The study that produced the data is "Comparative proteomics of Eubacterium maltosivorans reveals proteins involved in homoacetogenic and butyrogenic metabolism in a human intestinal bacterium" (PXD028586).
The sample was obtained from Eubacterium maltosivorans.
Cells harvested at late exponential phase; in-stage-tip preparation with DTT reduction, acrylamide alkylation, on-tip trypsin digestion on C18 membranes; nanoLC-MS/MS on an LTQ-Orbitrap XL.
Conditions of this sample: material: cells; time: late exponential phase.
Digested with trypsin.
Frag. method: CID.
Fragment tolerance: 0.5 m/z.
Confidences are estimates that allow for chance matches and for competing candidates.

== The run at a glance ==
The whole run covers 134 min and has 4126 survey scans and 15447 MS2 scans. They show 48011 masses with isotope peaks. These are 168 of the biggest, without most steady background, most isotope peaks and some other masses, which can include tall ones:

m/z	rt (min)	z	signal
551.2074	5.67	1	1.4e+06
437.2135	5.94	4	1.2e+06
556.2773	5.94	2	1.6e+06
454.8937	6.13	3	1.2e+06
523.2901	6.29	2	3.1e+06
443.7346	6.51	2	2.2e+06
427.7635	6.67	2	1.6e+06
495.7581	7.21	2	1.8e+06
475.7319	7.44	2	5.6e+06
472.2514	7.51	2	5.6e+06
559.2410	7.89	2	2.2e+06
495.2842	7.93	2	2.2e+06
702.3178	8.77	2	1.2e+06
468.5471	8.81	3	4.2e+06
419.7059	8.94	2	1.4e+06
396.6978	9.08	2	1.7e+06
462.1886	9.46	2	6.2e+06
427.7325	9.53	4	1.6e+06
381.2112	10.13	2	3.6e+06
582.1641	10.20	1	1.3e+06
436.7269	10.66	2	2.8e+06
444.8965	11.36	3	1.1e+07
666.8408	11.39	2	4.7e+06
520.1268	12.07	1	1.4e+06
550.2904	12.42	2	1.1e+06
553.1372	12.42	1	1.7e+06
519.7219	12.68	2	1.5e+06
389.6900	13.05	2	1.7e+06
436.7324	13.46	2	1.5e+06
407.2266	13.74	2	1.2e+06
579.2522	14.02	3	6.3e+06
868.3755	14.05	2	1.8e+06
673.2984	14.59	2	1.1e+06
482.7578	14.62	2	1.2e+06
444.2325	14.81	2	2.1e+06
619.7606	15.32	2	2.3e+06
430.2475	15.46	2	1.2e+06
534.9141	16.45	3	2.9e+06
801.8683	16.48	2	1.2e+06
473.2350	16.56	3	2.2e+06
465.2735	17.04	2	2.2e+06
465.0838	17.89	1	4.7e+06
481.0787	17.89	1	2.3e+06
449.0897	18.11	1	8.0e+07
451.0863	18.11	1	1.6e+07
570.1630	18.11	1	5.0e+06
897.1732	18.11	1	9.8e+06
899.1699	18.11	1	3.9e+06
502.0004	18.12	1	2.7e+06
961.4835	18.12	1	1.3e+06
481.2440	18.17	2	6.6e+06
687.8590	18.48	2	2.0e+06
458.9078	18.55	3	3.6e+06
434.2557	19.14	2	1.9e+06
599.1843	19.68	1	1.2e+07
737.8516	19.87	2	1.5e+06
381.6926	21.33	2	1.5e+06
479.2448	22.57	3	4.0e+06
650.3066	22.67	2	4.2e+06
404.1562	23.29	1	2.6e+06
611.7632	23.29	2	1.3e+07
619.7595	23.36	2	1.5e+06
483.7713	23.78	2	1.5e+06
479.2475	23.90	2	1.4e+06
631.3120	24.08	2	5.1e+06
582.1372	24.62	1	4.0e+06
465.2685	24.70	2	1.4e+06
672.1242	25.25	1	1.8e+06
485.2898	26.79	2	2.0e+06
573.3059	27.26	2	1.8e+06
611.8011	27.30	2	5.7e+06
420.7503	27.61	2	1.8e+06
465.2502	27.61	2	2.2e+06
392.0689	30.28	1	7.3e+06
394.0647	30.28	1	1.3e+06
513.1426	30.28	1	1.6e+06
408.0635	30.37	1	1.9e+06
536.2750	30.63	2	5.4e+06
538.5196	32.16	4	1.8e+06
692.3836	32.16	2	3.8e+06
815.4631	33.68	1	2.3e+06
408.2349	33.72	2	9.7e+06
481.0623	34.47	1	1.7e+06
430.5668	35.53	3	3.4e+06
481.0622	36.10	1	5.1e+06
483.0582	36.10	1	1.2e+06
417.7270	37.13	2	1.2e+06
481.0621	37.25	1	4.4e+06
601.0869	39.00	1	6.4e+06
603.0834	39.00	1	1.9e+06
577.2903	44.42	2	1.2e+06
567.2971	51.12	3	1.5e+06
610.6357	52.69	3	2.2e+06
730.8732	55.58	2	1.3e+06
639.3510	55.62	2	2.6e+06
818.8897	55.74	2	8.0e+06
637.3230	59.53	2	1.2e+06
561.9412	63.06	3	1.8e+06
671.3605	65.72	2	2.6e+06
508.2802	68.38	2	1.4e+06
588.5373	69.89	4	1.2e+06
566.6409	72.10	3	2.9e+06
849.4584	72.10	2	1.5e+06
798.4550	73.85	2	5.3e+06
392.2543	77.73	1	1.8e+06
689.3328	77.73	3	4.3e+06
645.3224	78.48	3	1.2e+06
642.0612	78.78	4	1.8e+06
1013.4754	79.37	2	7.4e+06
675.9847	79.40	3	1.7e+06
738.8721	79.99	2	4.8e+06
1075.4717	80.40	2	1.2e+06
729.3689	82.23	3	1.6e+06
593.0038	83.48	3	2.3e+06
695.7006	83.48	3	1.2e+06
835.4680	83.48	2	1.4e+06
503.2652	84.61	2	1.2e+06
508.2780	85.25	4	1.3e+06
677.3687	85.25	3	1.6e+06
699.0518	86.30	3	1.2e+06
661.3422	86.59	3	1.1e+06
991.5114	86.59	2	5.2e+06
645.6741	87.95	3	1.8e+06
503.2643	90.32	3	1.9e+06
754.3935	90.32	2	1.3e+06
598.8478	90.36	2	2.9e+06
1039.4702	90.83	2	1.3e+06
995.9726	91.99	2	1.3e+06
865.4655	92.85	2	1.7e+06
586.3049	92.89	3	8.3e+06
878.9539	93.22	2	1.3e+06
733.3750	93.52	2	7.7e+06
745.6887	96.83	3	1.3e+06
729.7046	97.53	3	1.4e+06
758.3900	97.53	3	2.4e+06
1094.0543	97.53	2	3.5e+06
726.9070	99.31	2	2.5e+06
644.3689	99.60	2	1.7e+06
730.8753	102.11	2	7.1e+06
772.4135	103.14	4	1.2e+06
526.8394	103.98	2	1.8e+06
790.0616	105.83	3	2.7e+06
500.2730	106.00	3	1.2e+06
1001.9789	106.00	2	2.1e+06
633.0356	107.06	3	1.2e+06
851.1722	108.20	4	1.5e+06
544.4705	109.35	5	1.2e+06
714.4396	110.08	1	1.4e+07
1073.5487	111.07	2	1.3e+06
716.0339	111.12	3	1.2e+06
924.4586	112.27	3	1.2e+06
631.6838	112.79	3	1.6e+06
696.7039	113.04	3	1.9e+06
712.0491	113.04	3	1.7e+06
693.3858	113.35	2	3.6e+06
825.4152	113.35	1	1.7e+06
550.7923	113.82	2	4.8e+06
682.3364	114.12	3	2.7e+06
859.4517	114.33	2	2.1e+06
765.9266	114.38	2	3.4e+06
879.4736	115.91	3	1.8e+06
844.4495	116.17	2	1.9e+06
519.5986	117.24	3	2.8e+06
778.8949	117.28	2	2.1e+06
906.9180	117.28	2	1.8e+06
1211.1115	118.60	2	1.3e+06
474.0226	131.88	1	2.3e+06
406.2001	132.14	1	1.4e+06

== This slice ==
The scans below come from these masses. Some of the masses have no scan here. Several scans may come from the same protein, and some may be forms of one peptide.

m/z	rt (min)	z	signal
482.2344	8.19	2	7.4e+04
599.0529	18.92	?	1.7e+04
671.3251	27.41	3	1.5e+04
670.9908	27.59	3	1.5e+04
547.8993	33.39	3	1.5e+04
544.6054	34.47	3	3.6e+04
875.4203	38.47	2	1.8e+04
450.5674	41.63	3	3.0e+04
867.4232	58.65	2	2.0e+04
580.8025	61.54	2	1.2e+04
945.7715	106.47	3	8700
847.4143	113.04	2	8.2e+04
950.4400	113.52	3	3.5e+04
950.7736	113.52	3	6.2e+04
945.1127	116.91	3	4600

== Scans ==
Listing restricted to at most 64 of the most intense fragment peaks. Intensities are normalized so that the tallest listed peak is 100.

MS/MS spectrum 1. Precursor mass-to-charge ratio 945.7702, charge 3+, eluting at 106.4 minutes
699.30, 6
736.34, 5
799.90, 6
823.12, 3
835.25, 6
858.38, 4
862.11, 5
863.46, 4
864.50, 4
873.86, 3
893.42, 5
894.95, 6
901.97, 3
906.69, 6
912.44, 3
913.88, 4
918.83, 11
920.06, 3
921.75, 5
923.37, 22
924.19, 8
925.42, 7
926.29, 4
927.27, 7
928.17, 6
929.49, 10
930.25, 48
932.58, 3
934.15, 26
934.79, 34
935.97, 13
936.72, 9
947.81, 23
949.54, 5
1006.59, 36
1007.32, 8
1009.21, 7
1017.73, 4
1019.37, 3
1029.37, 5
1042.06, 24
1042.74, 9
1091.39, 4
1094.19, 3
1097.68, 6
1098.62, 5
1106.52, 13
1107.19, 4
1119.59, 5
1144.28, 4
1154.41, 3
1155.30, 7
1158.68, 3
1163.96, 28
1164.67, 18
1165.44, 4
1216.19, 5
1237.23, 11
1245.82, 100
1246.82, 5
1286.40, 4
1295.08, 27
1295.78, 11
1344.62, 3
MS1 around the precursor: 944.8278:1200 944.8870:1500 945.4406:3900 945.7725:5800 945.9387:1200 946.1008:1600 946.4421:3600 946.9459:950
Candidates:
- MNVYDEANN[+0.9840]LAQALKESNEYQNFK isolated at M+1 (low)
- MNVYDEAN[+0.9840]NLAQALKESNEYQNFK isolated at M+1 (very low)
What each peak is (first sequence):
699.30,y5
1029.37,y8
799.90,y13++
949.54,y16++
1006.59,y17++
1042.06,y18++
1106.52,y19++
1163.96,y20++
1245.82,y21++
1295.08,y22++

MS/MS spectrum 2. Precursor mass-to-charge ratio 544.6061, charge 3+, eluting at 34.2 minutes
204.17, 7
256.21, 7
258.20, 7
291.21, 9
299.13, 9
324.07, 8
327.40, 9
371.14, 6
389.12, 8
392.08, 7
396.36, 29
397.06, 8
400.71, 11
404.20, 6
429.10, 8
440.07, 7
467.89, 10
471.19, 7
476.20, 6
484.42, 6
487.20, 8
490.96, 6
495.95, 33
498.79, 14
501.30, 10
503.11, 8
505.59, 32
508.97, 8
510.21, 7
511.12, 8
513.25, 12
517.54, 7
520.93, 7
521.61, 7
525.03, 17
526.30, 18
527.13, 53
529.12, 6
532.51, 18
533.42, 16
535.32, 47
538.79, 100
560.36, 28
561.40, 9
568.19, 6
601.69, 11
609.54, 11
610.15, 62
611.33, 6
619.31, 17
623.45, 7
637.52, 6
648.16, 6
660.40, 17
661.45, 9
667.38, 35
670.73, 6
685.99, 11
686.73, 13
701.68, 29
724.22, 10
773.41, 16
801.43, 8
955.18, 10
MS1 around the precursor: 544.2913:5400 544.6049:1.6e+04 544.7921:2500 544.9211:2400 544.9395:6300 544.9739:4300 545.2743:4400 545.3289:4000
Candidates:
- QGIDVKENENFNPK (very high)
What each peak is:
505.59,y4
619.31,y5
560.36,y9++
610.15,y10++
667.38,y11++
724.22,y12++
299.13,b3
513.25,b5
623.45,b6-H2O
685.99,b12-H2O++
538.79,parent-H2O+++

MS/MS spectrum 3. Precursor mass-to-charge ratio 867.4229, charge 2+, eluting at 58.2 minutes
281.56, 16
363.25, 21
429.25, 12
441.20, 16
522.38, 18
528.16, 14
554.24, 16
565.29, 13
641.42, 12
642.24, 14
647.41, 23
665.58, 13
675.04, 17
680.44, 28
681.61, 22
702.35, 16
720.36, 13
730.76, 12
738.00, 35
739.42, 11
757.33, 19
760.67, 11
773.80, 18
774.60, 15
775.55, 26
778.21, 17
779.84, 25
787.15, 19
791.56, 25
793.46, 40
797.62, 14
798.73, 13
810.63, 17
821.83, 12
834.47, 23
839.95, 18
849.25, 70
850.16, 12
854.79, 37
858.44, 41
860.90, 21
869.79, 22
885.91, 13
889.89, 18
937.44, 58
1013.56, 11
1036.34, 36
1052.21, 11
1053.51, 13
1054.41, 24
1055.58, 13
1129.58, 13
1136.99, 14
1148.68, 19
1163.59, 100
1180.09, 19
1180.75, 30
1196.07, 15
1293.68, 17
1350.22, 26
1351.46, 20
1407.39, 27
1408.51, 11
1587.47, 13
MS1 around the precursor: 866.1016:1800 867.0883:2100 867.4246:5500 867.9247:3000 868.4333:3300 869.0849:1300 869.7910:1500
Candidates:
- IAAAGGLQDGSIGTDMEK (very high)
What each peak is:
522.38,y4
680.44,y6
793.46,y7
937.44,y9
1180.75,y11
1293.68,y12
647.41,y12++
441.20,b6
554.24,b7
797.62,b9
1054.41,b12
1163.59,y11-NH3
858.44,parent-H2O++
1055.58,b12 isotope

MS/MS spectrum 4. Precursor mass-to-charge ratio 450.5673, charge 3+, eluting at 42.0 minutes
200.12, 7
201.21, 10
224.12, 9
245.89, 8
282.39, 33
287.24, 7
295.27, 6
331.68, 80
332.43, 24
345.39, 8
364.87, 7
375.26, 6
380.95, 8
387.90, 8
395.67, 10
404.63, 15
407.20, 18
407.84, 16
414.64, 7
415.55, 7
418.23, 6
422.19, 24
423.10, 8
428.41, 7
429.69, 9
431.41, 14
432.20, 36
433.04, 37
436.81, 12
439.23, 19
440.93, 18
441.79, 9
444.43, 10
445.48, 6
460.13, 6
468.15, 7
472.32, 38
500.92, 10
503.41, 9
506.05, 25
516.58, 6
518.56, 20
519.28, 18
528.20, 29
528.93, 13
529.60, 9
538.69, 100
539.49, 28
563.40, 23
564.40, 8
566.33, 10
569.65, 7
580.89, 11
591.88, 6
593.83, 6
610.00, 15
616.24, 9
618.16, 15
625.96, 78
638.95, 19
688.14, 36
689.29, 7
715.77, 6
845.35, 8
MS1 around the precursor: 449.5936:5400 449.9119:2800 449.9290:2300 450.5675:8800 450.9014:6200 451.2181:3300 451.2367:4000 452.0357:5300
Candidates:
- VC[+71.0371]ADLDVPYKR (very high)
What each peak is:
563.40,y4
282.39,y4++
331.68,y5++
503.41,y8++
538.69,y9++
625.96,y10++
460.13,b4
287.24,b5++
688.14,b6
564.40,y4 isotope
689.29,b6 isotope

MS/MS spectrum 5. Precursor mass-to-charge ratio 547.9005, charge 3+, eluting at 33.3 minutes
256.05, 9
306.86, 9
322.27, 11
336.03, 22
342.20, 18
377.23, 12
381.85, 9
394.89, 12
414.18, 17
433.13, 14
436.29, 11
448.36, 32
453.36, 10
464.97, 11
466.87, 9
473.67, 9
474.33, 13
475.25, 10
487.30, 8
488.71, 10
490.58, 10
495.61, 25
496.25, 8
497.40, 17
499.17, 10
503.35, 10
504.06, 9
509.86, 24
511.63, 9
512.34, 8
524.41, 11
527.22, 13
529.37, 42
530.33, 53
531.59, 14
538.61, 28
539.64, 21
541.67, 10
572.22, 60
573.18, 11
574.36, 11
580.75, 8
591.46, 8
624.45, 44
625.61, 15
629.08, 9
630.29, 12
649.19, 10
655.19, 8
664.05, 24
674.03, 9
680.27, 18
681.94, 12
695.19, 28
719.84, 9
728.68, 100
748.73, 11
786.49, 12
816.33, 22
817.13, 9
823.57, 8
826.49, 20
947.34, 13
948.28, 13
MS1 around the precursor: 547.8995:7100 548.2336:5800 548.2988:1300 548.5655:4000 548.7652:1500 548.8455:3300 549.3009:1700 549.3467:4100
Candidates:
- ADEEHYAMAQDYAK (very high)
What each peak is:
496.25,y4
624.45,y5
695.19,y6
826.49,y7
664.05,y11++
728.68,y12++
816.33,b7
947.34,b8
474.33,b8++
509.86,b9++
625.61,y5 isotope
817.13,b7 isotope

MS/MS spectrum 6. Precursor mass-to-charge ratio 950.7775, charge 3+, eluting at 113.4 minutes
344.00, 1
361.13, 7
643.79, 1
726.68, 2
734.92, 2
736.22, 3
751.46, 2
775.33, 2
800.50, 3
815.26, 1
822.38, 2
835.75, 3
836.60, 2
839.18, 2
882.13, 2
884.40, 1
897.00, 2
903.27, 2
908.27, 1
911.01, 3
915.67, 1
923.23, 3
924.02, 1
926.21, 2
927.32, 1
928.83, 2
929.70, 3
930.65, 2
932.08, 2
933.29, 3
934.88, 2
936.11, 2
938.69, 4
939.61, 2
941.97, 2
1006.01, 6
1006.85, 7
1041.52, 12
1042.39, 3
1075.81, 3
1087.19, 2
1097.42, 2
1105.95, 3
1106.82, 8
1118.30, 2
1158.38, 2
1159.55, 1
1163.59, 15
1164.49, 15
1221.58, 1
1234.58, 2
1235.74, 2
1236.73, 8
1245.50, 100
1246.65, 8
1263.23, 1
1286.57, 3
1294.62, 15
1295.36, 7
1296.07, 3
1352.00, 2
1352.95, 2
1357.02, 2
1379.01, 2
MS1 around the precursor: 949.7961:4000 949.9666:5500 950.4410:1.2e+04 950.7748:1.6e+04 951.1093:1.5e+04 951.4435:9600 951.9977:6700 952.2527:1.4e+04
Candidates:
- M[+15.9949]NVYDEANNLAQALKESNEYQNFK isolated at M+1 (very high)
What each peak is:
1158.38,y9
1286.57,y10
835.75,y14++
1006.01,y17++
1041.52,y18++
1105.95,y19++
1163.59,y20++
1245.50,y21++
1294.62,y22++
361.13,b3
839.18,b7
911.01,b16++
1159.55,y9 isotope

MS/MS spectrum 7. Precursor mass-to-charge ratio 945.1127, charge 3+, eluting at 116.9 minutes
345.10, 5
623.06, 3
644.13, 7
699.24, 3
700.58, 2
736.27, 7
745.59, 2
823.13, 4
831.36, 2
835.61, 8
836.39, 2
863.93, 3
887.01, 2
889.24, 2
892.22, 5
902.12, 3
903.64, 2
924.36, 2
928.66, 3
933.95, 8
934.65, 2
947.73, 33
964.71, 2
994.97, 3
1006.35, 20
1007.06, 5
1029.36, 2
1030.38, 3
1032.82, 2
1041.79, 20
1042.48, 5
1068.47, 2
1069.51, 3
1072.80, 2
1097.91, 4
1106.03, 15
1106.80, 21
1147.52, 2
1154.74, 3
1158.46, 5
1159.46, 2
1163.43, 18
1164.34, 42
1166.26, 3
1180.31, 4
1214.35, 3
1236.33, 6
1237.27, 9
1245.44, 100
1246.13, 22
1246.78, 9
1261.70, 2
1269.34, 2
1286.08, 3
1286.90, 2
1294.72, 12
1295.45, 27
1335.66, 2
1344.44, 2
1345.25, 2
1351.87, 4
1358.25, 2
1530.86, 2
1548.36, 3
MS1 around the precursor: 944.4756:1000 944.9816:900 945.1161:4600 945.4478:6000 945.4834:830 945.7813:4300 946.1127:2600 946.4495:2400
Candidates:
- MNVYDEANNLAQALKESNEYQNFK (very high)
What each peak is:
699.24,y5
1029.36,y8
1158.46,y9
835.61,y14++
892.22,y15++
1006.35,y17++
1041.79,y18++
1106.03,y19++
1163.43,y20++
1245.44,y21++
1294.72,y22++
1351.87,y23++
345.10,b3
623.06,b5
823.13,b7
1164.34,b10
924.36,y7-H2O
1147.52,b10-NH3
1159.46,y9 isotope

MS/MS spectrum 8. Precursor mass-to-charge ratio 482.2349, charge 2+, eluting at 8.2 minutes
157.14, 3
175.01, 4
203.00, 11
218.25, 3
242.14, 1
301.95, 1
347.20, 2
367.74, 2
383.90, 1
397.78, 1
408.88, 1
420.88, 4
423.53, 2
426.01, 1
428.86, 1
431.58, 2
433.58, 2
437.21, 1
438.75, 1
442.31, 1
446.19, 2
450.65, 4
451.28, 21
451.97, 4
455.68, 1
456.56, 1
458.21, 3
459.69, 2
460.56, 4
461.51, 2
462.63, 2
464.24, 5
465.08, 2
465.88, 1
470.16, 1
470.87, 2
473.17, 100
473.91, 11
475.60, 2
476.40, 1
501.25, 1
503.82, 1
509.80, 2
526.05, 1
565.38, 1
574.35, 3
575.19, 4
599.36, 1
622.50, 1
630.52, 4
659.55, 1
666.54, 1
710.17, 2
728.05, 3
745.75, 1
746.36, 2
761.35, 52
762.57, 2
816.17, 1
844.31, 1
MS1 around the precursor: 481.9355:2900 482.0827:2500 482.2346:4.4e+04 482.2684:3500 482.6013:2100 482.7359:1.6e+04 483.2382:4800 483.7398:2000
Candidates:
- TTGEDIEAK (very high)
What each peak is:
218.25,y2
347.20,y3
575.19,y5
761.35,y7
203.00,b2
746.36,b7
175.01,a2
473.17,parent-H2O++

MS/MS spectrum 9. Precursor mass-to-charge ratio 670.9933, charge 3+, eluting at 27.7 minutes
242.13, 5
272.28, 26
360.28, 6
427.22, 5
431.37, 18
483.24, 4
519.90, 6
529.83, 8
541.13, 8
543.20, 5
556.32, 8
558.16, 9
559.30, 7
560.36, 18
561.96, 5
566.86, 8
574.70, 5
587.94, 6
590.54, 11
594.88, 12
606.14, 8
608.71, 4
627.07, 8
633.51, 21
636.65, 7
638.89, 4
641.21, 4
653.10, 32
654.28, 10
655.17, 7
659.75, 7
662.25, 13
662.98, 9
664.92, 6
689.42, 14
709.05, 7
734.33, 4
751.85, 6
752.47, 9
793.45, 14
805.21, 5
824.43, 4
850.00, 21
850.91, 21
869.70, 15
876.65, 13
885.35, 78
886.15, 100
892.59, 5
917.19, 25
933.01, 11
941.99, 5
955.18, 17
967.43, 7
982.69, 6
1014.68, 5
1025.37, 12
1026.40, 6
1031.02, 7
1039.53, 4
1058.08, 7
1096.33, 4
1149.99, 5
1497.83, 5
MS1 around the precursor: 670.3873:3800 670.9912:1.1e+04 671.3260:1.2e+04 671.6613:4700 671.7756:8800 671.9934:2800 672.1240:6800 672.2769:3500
Candidates:
- LKADEEHYAMAQDYAKK (very high)
What each peak is:
752.47,y6
1025.37,y9
850.00,y14++
885.35,y15++
633.51,y16+++
242.13,b2
751.85,b13++
556.32,b14+++
933.01,b16++
734.33,y6-H2O
876.65,y15-H2O++
1039.53,b9-H2O
824.43,b14-H2O++
594.88,b10++ or y10++
1026.40,y9 isotope

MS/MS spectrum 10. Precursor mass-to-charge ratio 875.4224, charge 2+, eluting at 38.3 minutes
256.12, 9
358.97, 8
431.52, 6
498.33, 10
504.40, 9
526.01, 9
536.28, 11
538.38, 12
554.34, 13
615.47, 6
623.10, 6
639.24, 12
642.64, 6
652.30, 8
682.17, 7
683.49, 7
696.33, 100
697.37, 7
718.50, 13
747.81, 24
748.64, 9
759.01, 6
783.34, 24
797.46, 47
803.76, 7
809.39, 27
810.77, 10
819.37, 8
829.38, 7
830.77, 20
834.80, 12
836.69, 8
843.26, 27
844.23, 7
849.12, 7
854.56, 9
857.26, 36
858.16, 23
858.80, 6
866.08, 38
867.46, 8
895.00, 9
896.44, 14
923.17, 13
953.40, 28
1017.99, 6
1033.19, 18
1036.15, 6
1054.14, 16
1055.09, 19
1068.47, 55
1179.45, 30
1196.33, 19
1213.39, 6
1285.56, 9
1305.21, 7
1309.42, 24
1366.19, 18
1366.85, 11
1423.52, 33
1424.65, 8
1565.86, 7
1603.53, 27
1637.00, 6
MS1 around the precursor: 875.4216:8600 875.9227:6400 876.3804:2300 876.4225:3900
Compared with scan 3, this peptide measures about 16.00 Da heavier. Shared peaks include scan 3's b7 and b9. Moved by the same mass: that scan's y4 to 538.38, y6 to 696.33, y7 to 809.39, y9 to 953.40, y11 to 1196.33.
Candidates:
- IAAAGGLQDGSIGTDM[+15.9949]EK (very high)
What each peak is:
538.38,y4
639.24,y5
696.33,y6
809.39,y7
896.44,y8
953.40,y9
1068.47,y10
1196.33,y11
1309.42,y12
1423.52,y14
747.81,y15++
1565.86,y16
783.34,y16++
819.37,y17++
256.12,b3
554.34,b7
682.17,b8
797.46,b9
854.56,b10
1603.53,b17
1179.45,y11-NH3
536.28,b7-H2O
866.08,parent-H2O++
697.37,y6 isotope
1424.65,y14 isotope

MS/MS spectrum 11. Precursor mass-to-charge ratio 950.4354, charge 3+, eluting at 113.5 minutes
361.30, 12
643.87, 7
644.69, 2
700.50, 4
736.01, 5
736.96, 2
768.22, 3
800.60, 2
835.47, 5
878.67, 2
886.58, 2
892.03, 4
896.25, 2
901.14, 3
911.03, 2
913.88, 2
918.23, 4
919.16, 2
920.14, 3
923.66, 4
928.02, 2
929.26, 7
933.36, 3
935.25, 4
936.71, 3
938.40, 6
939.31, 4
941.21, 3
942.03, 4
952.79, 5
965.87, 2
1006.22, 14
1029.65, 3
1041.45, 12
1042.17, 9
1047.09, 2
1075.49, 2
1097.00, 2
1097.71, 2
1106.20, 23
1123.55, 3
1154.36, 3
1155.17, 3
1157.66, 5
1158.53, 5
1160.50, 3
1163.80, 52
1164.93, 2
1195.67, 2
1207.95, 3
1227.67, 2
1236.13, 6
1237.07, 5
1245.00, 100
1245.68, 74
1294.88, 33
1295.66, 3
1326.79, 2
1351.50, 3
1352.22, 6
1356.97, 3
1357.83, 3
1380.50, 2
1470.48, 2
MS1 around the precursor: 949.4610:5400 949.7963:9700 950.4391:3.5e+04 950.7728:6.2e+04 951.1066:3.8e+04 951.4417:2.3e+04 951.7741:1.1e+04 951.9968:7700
Relative to scan 7, the neutral mass is about 15.97 Da heavier. The peaks in common include scan 7's y14++, y15++, y17++, y18++, y19++, y20++, y21++ and y22++. Moved by the same mass: scan 7's b3 to 361.30.
Candidates:
- M[+15.9949]NVYDEANNLAQALKESNEYQNFK (very high)
What each peak is:
1029.65,y8
736.01,y12++
835.47,y14++
892.03,y15++
1006.22,y17++
1041.45,y18++
1106.20,y19++
1163.80,y20++
1245.00,y21++
1294.88,y22++
361.30,b3
768.22,b6
911.03,b16++
1157.66,b20++

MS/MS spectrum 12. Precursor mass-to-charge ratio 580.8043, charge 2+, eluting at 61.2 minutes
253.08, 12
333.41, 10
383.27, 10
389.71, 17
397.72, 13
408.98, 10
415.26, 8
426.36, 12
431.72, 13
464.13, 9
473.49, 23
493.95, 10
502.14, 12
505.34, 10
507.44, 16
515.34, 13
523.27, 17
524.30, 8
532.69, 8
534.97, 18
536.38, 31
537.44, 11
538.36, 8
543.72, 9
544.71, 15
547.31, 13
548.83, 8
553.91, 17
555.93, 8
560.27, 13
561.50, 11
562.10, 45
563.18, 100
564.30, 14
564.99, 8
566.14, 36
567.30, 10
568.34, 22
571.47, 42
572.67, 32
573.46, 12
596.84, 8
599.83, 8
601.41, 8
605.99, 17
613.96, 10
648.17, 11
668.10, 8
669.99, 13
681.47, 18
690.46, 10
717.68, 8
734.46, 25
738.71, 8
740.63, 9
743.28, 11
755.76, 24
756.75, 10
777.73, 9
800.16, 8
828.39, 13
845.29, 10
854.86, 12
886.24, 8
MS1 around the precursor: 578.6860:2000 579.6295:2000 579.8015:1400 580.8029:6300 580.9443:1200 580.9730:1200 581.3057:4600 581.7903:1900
Candidates:
- ELALQMAADAK (high)
What each peak is:
734.46,y7
828.39,b8
415.26,y8-H2O++
571.47,parent-H2O++

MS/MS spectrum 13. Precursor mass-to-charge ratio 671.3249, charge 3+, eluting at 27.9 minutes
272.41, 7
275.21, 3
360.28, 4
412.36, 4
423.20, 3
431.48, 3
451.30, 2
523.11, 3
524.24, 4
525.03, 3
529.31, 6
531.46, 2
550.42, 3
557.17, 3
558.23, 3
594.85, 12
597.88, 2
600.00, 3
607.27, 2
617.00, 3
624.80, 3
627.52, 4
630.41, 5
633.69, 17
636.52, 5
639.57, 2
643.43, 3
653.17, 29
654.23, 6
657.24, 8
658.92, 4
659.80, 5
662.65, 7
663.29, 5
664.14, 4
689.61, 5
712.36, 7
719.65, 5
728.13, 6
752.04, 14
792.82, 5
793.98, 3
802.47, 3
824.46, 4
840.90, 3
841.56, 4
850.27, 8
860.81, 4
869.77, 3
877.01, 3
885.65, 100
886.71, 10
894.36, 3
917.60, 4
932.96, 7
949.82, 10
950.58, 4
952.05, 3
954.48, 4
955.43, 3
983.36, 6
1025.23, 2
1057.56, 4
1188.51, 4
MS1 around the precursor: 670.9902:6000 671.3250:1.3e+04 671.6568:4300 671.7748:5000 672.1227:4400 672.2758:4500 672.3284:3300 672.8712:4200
Candidates:
- LKADEEHYAMAQDYAKK isolated at M+1 (high)
What each peak is:
275.21,y2
954.48,y8
663.29,y11++
850.27,y14++
885.65,y15++
949.82,y16++
633.69,y16+++
557.17,b5
1057.56,b9
630.41,b11++
752.04,b13++
932.96,b16++
594.85,y10++ or b10++
955.43,y8 isotope

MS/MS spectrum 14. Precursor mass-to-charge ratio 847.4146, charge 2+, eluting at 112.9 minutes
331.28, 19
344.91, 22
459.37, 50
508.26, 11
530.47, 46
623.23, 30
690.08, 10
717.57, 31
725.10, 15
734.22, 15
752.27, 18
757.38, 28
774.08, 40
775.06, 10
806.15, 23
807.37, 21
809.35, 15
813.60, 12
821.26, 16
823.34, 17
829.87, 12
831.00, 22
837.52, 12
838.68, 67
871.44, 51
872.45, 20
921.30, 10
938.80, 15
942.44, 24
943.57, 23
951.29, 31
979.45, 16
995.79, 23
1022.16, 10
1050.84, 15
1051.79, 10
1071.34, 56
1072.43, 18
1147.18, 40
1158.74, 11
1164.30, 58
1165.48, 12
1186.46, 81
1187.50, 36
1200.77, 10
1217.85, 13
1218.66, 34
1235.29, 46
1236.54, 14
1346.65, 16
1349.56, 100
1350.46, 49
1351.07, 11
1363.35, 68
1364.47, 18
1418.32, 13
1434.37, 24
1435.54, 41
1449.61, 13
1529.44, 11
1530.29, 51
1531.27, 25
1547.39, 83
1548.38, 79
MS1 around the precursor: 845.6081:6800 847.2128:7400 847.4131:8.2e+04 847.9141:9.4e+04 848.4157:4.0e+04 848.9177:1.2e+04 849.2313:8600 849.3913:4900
Compared with scan 7, this peptide measures about 1139.50 Da lighter. Recurring here: scan 7's b3, b5, b7 and b10.
Candidates:
- MNVYDEANNLAQALK (very high)
What each peak is:
331.28,y3
459.37,y4
530.47,y5
757.38,y7
871.44,y8
942.44,y9
1071.34,y10
1186.46,y11
1349.56,y12
344.91,b3
508.26,b4
623.23,b5
752.27,b6
823.34,b7
1164.30,b10
1235.29,b11
1363.35,b12
1434.37,b13
1547.39,b14
734.22,b6-H2O
806.15,b7-NH3
1529.44,b14-H2O
838.68,parent-H2O++
872.45,y8 isotope
1072.43,y10 isotope
1165.48,b10 isotope
1187.50,y11 isotope
1350.46,y12 isotope
1364.47,b12 isotope
1548.38,b14 isotope

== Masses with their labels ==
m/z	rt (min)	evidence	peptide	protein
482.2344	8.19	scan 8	TTGEDIEAK	FAD/NAD(P)-binding oxidoreductase (A0A4P9C7A4)
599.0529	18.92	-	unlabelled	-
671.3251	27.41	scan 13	LKADEEHYAMAQDYAKK isolated at M+1	UPF0342 protein CPZ25_008915 (A0A4P9C9M3)
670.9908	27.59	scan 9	LKADEEHYAMAQDYAKK	UPF0342 protein CPZ25_008915 (A0A4P9C9M3)
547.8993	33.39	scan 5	ADEEHYAMAQDYAK	UPF0342 protein CPZ25_008915 (A0A4P9C9M3)
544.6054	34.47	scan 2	QGIDVKENENFNPK	FAD/NAD(P)-binding oxidoreductase (A0A4P9C7A4)
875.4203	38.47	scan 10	IAAAGGLQDGSIGTDM[+15.9949]EK	phosphoenolpyruvate--glycerone phosphotransferase (A0A4P9C6W5)
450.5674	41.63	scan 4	VC[+71.0371]ADLDVPYKR	FAD/NAD(P)-binding oxidoreductase (A0A4P9C7A4)
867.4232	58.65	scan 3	IAAAGGLQDGSIGTDMEK	phosphoenolpyruvate--glycerone phosphotransferase (A0A4P9C6W5)
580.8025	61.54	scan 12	ELALQMAADAK	phosphoenolpyruvate--glycerone phosphotransferase (A0A4P9C6W5)
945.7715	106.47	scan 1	MNVYDEANN[+0.9840]LAQALKESNEYQNFK isolated at M+1 (uncertain)	UPF0342 protein CPZ25_008915 (A0A4P9C9M3), if the peptide is right
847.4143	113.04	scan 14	MNVYDEANNLAQALK	UPF0342 protein CPZ25_008915 (A0A4P9C9M3)
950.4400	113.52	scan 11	M[+15.9949]NVYDEANNLAQALKESNEYQNFK	UPF0342 protein CPZ25_008915 (A0A4P9C9M3)
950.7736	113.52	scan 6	M[+15.9949]NVYDEANNLAQALKESNEYQNFK isolated at M+1	UPF0342 protein CPZ25_008915 (A0A4P9C9M3)
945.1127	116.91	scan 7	MNVYDEANNLAQALKESNEYQNFK	UPF0342 protein CPZ25_008915 (A0A4P9C9M3)

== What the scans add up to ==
- Scans 2, 4 and 8: 3 peptides of FAD/NAD(P)-binding oxidoreductase (CPZ25_007855, A0A4P9C7A4). These scans cover residues 74-84, 186-194 and 369-382 of its 495 residues.
- Scans 3, 10 and 12: 2 peptides of phosphoenolpyruvate--glycerone phosphotransferase (CPZ25_007830, A0A4P9C6W5). These scans cover residues 19-47 of its 127 residues.
- Scans 5, 6, 7, 9, 11, 13 and 14: 4 peptides of UPF0342 protein CPZ25_008915 (CPZ25_008915, A0A4P9C9M3). These scans cover residues 1-24 and 30-46 of its 121 residues. Scan 1 may belong here too.